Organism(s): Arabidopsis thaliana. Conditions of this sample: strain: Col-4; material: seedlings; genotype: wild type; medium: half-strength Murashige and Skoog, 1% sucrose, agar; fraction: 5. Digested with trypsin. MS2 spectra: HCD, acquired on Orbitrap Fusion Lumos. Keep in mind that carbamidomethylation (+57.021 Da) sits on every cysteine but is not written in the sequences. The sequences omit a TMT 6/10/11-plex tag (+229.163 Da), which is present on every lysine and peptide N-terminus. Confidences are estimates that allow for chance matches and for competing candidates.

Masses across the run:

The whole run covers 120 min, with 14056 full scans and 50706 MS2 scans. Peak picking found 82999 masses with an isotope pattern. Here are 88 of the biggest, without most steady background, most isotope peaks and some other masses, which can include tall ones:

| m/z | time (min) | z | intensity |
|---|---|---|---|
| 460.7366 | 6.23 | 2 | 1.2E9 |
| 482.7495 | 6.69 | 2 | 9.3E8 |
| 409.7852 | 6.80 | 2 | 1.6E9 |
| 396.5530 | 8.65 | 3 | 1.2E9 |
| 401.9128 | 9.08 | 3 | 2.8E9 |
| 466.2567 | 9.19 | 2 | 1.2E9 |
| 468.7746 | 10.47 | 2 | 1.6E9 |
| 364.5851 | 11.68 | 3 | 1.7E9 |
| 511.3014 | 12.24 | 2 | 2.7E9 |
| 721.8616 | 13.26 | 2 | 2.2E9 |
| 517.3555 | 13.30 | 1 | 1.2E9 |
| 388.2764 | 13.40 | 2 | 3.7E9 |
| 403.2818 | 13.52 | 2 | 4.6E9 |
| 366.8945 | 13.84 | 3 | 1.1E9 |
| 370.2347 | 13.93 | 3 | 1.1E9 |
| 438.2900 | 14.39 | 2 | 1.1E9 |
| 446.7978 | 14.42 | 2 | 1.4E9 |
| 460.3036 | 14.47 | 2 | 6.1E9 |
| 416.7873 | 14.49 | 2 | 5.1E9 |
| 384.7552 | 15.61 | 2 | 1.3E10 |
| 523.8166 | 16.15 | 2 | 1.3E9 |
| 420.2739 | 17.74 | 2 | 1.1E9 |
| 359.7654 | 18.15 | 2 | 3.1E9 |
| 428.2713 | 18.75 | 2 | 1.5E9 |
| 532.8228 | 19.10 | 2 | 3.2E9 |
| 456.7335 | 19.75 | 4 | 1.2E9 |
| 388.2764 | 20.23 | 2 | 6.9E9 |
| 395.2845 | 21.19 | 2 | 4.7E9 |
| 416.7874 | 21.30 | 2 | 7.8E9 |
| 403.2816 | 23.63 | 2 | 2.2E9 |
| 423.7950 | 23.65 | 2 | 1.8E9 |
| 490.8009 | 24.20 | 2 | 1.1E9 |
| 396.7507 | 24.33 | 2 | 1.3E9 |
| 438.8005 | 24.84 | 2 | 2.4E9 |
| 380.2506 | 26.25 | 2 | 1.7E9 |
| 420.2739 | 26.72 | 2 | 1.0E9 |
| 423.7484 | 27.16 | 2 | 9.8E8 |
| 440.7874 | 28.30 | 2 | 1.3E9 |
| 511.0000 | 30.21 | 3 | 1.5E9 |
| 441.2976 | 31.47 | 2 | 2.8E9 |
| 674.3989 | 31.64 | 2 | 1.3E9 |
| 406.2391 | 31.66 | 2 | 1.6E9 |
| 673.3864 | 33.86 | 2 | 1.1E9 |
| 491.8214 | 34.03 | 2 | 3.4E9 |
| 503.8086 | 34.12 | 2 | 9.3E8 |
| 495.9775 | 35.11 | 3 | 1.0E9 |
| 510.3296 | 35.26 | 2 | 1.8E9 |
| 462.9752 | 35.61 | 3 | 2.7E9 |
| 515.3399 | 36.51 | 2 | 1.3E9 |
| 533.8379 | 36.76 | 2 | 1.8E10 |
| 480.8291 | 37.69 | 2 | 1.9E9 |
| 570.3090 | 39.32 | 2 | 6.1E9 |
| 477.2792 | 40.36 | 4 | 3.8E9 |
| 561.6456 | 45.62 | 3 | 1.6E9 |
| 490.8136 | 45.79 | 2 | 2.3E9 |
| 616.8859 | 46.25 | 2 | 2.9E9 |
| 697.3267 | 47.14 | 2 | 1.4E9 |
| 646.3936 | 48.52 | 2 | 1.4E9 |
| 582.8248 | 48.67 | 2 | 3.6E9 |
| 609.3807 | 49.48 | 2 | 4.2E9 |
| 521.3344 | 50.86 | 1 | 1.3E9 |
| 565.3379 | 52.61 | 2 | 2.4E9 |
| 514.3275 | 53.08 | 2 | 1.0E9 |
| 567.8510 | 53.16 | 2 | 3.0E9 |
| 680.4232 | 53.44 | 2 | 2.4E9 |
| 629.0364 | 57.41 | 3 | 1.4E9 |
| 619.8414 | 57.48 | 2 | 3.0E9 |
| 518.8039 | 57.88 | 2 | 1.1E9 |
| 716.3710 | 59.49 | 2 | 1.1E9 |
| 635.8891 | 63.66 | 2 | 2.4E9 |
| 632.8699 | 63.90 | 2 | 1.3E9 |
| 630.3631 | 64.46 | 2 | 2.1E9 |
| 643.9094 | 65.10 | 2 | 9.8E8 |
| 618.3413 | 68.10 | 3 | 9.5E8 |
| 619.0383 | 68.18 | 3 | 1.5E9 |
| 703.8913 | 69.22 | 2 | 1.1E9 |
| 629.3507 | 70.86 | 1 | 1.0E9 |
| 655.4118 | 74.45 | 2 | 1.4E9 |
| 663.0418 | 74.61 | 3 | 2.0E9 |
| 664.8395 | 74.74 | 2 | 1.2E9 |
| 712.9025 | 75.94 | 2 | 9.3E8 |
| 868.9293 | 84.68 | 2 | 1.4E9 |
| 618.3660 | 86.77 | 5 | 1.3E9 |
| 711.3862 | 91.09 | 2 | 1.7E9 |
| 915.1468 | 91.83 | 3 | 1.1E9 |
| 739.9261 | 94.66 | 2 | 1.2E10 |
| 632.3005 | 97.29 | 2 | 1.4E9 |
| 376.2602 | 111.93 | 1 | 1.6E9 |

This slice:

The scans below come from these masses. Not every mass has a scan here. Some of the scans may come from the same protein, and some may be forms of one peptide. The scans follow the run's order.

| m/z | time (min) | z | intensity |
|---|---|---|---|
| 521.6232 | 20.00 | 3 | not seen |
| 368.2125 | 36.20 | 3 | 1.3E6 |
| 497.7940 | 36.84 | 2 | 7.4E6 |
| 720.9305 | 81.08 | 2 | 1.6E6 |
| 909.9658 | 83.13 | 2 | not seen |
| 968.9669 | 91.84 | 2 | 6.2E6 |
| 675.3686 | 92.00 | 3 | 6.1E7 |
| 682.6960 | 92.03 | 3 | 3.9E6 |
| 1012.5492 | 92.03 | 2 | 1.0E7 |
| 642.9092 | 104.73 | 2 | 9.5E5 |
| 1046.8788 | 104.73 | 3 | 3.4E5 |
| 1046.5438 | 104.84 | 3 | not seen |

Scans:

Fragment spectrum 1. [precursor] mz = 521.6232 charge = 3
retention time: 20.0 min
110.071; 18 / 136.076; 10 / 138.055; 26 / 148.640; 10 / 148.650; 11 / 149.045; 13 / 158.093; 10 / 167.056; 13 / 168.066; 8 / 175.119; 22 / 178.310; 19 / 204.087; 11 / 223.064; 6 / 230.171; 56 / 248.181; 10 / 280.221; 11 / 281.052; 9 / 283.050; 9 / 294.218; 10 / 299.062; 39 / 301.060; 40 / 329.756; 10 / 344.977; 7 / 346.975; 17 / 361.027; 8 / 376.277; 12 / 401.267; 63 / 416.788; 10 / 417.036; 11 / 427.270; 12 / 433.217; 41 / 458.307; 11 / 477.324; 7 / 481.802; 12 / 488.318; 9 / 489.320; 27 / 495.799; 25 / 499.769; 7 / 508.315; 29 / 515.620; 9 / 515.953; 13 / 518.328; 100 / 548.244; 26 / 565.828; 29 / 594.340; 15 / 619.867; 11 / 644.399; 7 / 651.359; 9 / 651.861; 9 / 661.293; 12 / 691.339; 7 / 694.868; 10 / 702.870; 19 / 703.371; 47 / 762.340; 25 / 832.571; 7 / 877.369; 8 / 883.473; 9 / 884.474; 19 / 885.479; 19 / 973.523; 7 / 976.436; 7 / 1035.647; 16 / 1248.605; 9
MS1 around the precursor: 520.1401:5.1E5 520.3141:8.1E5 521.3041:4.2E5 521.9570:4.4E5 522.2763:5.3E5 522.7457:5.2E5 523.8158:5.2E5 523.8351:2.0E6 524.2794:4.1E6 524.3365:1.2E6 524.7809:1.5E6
Fragment ions: 401.27 b3^2+, 230.17 whole tag, 433.22 y4, 565.83 b6^2+, 508.32 b5^2+, 548.24 y5, 762.34 y7, 175.12 y1, 594.34 b7^2+, 515.95 precursor-NH3^3+, 158.09 y1-NH3, 294.22 b1^2+, 651.86 b8^2+ isotope, 515.62 precursor-H2O^3+, 651.36 b8^2+, 877.37 y8, 976.44 y9
Proposed peptide: KVDVDDGNSR (confidence 99%)

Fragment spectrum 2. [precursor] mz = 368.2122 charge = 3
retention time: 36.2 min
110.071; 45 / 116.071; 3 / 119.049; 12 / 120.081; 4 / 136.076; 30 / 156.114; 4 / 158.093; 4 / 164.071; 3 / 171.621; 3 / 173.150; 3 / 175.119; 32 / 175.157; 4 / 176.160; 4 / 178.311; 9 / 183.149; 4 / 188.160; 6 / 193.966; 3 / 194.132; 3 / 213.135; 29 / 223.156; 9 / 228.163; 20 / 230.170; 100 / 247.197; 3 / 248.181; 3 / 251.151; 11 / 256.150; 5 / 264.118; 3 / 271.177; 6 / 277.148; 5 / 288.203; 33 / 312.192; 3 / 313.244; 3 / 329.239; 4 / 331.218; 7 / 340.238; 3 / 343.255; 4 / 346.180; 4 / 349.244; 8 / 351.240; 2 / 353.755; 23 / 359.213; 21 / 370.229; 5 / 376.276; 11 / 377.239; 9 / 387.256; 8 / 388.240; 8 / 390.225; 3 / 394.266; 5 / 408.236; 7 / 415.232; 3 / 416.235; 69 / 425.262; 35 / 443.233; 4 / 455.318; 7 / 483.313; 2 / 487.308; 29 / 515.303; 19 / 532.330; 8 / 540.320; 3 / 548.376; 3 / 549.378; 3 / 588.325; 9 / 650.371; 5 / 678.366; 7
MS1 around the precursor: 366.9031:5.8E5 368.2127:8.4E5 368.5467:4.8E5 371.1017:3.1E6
Fragment ions: none made
Proposed peptide: none found

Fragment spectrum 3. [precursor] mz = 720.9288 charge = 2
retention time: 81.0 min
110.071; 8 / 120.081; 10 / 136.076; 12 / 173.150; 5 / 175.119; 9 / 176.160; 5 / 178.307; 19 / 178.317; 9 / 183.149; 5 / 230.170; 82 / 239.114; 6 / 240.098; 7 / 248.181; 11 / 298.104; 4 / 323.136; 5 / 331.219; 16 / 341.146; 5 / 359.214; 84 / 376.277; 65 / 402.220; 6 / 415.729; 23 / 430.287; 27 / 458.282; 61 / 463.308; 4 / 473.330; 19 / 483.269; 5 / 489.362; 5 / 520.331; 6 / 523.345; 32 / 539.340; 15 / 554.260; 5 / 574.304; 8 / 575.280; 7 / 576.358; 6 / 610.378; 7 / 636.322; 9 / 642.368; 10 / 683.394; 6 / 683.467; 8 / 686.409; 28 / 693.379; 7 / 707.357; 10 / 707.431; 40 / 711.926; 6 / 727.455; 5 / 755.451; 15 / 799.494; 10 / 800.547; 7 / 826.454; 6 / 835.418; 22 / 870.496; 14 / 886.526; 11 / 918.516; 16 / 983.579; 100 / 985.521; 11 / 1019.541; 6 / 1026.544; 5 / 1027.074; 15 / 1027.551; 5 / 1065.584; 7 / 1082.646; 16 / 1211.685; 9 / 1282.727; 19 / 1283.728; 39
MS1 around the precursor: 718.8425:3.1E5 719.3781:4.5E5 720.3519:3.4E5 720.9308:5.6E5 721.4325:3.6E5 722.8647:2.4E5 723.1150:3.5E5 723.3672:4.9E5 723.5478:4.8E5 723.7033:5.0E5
Fragment ions: 983.58 y6, 359.21 b1, 230.17 whole tag, 376.28 y1, 458.28 b2, 523.35 y2, 686.41 y3, 430.29 a2, 1082.65 y7, 331.22 a1, 918.52 b6, 755.45 b5, 136.08 immonium Y, 886.53 y5, 642.37 b4, 799.49 y4, 120.08 immonium F, 1065.58 b7, 711.93 precursor-H2O^2+, 727.46 a5
Proposed peptide: EVPSLYFK (confidence 99%)

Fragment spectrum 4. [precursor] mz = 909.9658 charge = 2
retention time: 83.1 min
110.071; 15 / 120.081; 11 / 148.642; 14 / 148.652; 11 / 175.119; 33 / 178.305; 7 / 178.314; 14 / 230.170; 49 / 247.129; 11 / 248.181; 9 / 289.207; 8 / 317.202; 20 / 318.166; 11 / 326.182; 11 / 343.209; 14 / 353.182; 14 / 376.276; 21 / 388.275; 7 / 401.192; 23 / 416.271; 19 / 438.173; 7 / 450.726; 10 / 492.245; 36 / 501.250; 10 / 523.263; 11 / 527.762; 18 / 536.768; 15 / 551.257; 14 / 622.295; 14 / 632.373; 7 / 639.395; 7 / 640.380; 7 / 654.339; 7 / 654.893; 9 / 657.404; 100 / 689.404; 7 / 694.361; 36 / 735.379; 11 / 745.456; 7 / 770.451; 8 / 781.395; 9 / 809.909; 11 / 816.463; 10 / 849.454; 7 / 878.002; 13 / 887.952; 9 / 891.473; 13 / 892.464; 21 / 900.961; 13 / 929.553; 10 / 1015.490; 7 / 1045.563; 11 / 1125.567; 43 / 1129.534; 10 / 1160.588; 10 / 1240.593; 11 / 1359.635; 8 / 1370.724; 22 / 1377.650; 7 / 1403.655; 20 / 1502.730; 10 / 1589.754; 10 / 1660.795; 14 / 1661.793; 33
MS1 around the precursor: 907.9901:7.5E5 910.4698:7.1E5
Fragment ions: 230.17 whole tag, 1125.57 y11, 694.36 b4, 175.12 y1, 1403.66 y13, 317.20 b1, 416.27 b2, 343.21 y3, 900.96 precursor-H2O^2+, 891.47 y9, 120.08 immonium F, 326.18 y3-NH3, 1240.59 y12, 1502.73 y14, 1129.53 b9, 781.40 b5, 289.21 a1, 1359.64 b11-H2O, 388.28 a2, 1377.65 b11, 1015.49 b7
Proposed peptide: SVYDSFSGGFTVPAR (confidence 99%)

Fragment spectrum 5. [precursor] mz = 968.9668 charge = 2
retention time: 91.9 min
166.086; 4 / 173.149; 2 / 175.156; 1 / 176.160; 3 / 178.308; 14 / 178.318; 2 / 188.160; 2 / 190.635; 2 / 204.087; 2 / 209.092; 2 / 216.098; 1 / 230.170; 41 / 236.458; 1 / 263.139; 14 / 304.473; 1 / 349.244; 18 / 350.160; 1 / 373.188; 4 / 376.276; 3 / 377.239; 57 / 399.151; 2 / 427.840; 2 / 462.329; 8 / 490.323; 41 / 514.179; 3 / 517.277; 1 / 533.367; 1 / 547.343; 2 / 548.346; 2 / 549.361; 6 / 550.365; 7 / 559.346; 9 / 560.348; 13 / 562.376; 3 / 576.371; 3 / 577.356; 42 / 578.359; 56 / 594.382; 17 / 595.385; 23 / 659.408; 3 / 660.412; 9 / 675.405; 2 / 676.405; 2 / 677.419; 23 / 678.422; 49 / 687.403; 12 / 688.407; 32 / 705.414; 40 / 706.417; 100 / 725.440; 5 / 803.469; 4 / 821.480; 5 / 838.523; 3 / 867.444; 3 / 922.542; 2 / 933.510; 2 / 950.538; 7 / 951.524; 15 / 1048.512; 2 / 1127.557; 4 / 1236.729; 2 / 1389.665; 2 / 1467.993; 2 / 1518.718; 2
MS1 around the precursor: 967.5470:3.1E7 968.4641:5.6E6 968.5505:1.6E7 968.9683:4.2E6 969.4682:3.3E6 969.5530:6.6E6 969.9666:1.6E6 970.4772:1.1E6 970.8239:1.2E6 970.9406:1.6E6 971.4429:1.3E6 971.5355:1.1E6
Fragment ions: none made
Proposed peptide: not identified

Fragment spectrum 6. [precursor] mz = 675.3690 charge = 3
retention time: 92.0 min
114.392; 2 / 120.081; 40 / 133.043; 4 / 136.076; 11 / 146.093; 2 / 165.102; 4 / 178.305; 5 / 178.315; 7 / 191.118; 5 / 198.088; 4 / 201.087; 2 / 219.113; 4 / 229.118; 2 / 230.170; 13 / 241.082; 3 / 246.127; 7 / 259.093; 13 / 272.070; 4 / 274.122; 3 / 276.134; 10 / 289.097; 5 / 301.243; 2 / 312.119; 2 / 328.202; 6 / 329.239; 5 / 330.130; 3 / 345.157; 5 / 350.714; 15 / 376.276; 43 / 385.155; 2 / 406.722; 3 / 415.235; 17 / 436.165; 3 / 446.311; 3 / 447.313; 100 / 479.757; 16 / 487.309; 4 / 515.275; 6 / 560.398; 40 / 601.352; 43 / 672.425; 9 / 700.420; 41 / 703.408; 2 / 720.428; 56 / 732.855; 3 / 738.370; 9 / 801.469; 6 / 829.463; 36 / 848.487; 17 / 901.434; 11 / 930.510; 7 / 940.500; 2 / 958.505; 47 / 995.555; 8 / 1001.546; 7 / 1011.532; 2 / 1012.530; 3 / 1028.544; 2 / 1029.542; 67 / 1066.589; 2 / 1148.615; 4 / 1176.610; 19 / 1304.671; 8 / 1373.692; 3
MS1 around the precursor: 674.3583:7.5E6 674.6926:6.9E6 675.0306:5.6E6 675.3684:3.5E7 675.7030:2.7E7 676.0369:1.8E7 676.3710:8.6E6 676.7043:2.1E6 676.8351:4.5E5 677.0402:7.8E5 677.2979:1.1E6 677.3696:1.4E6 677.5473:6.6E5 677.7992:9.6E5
Fragment ions: 447.31 y2, 1029.54 b8, 720.43 y4, 958.51 b7, 376.28 y1, 601.35 b4, 700.42 b5, 560.40 y3, 120.08 immonium F, 829.46 b6, 1176.61 b9, 848.49 y5, 259.09 EE internal, 230.17 whole tag, 276.13 FQ internal, 672.43 a5, 995.56 y6, 1304.67 b10, 246.13 CI-CO internal, 1001.55 a8, 930.51 a7, 801.47 a6, 191.12 AF-CO internal, 345.16 CIA internal, 289.10 QC internal, 329.24 b1, 1148.62 a9, 487.31 b3, 133.04 immonium C(cam), 219.11 AF internal, 241.08 EE-H2O internal, 274.12 CI internal, 436.17 FQC internal, 330.13 EEA internal, 703.41 y4-NH3, 312.12 EEA-H2O internal, 229.12 VE internal, 1011.53 b8-H2O, 1066.59 y7, 301.24 a1, 201.09 EA internal, 940.50 b7-H2O
Proposed peptide: VGTNVEEAFQCIAK (confidence 99%)

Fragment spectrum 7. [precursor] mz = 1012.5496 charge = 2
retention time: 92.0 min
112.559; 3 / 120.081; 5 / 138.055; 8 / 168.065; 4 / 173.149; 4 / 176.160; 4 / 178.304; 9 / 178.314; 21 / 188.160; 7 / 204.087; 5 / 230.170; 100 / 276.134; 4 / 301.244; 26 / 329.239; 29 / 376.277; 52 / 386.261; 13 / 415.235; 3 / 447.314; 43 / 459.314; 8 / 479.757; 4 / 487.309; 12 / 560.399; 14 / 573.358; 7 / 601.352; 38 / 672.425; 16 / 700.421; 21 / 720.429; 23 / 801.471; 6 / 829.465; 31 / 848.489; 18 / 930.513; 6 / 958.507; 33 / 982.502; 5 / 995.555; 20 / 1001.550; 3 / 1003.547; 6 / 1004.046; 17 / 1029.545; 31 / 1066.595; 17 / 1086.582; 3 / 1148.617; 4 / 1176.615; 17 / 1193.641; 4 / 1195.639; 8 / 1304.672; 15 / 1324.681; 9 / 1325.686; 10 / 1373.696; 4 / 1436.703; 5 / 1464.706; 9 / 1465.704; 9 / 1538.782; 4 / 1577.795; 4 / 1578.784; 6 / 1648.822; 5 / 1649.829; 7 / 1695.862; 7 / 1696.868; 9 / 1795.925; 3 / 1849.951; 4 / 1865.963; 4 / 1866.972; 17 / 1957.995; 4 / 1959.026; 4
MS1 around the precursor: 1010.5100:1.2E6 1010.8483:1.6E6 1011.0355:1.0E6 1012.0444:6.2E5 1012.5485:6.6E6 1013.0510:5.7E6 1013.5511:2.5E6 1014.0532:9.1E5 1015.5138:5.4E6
Same neutral mass as scan 6, at another charge and at about the same time. The peaks in common include scan 6's b10, y1, y2, y3, y4, y5, y6 and y7.
Fragment ions: 230.17 whole tag, 376.28 y1, 447.31 y2, 601.35 b4, 958.51 b7, 1029.55 b8, 829.47 b6, 329.24 b1, 301.24 a1, 720.43 y4, 700.42 b5, 995.56 y6, 848.49 y5, 1176.62 b9, 1066.60 y7, 1004.05 precursor-NH3^2+, 672.43 a5, 1304.67 b10, 560.40 y3, 386.26 b2, 487.31 b3, 1325.69 y9 isotope, 1465.70 b11 isotope, 1324.68 y9, 1464.71 b11, 1696.87 y13 isotope, 1195.64 y8, 459.31 a3, 1649.83 b13 isotope, 1695.86 y13, 573.36 a4, 930.51 a7, 1003.55 precursor-H2O^2+, 801.47 a6, 120.08 immonium F, 1648.82 b13, 1436.70 a11, 1148.62 a9, 276.13 FQ internal, 1577.80 b12, 1001.55 a8
Proposed peptide: VGTNVEEAFQCIAK (confidence 99%)

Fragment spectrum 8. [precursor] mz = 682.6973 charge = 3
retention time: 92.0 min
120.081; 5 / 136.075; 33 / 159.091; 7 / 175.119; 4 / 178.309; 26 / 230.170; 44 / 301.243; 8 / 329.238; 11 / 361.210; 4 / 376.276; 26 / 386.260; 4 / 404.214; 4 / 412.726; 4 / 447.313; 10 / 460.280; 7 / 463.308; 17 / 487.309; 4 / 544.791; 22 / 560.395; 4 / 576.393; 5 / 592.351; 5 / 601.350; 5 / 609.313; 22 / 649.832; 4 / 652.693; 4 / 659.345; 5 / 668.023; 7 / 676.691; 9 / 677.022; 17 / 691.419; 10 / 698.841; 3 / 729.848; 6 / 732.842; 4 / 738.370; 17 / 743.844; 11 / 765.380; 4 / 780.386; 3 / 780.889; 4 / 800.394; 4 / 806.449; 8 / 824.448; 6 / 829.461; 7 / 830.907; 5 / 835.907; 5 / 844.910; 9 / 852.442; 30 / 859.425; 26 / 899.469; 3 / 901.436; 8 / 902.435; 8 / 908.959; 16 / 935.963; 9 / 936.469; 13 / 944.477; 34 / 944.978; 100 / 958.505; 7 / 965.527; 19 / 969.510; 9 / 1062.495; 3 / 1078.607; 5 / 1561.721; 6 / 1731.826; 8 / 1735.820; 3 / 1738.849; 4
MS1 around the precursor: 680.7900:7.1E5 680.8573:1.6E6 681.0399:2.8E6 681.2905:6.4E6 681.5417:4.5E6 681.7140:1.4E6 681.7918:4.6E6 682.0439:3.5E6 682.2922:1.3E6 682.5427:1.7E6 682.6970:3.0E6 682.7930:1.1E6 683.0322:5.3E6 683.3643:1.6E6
Fragment ions: none made
Proposed peptide: unidentified

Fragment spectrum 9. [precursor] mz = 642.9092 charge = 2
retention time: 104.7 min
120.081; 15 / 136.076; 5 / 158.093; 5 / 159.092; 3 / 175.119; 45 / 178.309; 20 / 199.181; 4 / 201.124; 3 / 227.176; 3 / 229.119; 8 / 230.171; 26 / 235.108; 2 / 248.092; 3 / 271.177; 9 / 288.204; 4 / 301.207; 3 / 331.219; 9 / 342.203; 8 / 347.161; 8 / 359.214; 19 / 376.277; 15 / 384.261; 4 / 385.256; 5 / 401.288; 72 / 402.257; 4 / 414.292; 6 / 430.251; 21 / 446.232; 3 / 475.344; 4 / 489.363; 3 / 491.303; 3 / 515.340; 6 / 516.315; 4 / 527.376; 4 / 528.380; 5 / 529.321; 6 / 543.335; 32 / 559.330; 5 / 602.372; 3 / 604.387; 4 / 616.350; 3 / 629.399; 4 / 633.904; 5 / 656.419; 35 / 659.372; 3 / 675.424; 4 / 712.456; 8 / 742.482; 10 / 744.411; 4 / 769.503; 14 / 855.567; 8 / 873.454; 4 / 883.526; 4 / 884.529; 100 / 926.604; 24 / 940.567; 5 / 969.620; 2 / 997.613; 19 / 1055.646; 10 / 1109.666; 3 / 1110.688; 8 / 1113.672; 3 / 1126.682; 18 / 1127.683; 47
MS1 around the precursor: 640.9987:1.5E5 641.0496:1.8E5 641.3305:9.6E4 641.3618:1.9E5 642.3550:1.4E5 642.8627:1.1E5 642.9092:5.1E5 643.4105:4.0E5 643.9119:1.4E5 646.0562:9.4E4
Fragment ions: 884.53 b6, 401.29 y3, 175.12 y1, 656.42 b4, 543.34 b3, 230.17 whole tag, 926.60 y8, 430.25 b2, 997.61 b7, 359.21 b1, 769.50 b5, 742.48 y6, 331.22 a1, 271.18 y2-NH3, 855.57 y7, 342.20 LLD internal, 229.12 LD internal, 515.34 a3, 633.90 precursor-H2O^2+, 158.09 y1-NH3, 629.40 y5, 384.26 y3-NH3, 288.20 y2, 199.18 IL-CO internal, 516.32 y4, 402.26 a2, 227.18 IL internal, 201.12 LD-CO internal, 969.62 a7
Proposed peptide: EAILLDLLR (confidence 99%)

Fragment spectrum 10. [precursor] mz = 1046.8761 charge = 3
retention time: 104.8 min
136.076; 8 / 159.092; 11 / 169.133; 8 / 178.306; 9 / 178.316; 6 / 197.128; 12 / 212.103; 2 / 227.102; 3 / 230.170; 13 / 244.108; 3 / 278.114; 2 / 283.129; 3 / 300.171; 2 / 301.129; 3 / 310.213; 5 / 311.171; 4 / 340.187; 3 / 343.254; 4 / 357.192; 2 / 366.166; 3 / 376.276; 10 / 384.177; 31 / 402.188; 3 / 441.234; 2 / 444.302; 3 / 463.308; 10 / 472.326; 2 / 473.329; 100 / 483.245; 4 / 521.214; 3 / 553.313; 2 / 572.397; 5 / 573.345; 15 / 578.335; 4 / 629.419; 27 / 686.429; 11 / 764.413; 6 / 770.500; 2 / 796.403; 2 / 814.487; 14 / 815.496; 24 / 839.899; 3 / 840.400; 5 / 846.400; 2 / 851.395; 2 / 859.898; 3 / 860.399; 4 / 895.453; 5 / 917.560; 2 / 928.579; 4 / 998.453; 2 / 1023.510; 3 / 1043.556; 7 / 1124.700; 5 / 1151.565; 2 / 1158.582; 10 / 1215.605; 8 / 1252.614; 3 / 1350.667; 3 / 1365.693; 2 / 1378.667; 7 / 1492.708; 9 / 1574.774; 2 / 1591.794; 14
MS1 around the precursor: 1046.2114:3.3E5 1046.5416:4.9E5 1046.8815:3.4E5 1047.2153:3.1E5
Fragment ions: 473.33 y2, 629.42 y4, 815.50 y5, 573.35 b3, 814.49 b5, 230.17 whole tag, 197.13 PV internal, 686.43 b4, 159.09 immonium W, 376.28 y1, 1158.58 b8, 1492.71 b11, 1215.61 b9, 136.08 immonium Y, 169.13 PV-CO internal, 1043.56 b7, 1378.67 b10, 1124.70 y8, 572.40 y3, 310.21 PVL internal, 343.25 b1, 928.58 y6, 444.30 b2, 1350.67 a10, 521.21 GYNW internal, 244.11 WG internal, 301.13 NW internal, 553.31 PVLWG internal, 278.11 YN internal, 357.19 LWG internal, 300.17 LW internal
Proposed peptide: ITEIQNDDGYNWGYN(deam)PVLWGVPK selected as M+1 (confidence 60%) or ITEIQNDDGYNWGYNPVLWGVPK selected as M+2 (confidence 30%)
Deamidation and a 13C precursor both add about 1 Da.

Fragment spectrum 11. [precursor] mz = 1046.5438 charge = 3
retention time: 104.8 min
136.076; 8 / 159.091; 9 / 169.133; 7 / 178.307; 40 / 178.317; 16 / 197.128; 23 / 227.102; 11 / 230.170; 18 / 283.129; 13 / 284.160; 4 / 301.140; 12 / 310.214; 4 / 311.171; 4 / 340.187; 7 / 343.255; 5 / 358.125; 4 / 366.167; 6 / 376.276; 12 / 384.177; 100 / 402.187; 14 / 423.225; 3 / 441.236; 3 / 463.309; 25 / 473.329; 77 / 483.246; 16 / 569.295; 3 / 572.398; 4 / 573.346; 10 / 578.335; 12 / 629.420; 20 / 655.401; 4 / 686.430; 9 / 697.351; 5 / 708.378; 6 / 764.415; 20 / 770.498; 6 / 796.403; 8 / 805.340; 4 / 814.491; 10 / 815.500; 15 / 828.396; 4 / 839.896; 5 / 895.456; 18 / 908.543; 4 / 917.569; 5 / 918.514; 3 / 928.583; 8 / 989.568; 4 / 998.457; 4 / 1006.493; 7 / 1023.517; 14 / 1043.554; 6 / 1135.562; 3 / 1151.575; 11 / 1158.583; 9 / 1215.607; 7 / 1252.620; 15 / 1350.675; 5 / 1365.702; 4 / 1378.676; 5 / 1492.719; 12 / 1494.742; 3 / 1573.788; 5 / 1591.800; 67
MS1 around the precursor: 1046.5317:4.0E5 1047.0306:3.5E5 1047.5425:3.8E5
Fragment ions: 473.33 y2, 629.42 y4, 230.17 whole tag, 815.50 y5, 1492.72 b11, 376.28 y1, 573.35 b3, 814.49 b5, 686.43 b4, 159.09 immonium W, 1158.58 b8, 928.58 y6, 136.08 immonium Y, 1215.61 b9, 1043.55 b7, 343.26 b1, 1378.68 b10, 1350.68 a10, 311.17 NPV internal, 310.21 PVL internal, 572.40 y3
Proposed peptide: ITEIQNDDGYNWGYNPVLWGVPK selected as M+1 (confidence 95%) or ITEIQNDDGYNWGYN(deam)PVLWGVPK (confidence 5%)
Deamidation and a 13C precursor both add about 1 Da.

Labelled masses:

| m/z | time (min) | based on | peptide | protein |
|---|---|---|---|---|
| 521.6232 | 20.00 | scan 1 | KVDVDDGNSR | RABG3F |
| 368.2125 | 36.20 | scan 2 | unknown | - |
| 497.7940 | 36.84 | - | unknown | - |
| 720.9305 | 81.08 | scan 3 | EVPSLYFK | VPS54 |
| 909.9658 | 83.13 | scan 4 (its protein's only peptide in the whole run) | SVYDSFSGGFTVPAR | PU1 (rests on one peptide) |
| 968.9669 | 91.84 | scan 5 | unknown | - |
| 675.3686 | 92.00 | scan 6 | VGTNVEEAFQCIAK | RABG3F |
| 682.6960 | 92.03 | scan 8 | unknown | - |
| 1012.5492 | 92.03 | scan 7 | VGTNVEEAFQCIAK | RABG3F |
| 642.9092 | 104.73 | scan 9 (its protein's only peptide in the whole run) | EAILLDLLR | MSL2 (rests on one peptide) |
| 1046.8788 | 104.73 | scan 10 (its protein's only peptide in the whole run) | ITEIQNDDGYNWGYN(deam)PVLWGVPK selected as M+1 (uncertain) | PU1 (rests on one peptide) |
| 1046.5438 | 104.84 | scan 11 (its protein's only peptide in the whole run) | ITEIQNDDGYNWGYNPVLWGVPK selected as M+1 | PU1 (rests on one peptide) |

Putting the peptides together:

- Scans 1, 6 and 7: 2 peptides of Ras-related protein RABG3f (RABG3F, Q9LS94). These scans cover residues 126-135 and 161-174 of its 206 residues.
- Scans 4, 10 and 11: 2 peptides of Pullulanase 1, chloroplastic (PU1, Q8GTR4). These scans cover residues 423-445 and 940-954 of its 965 residues.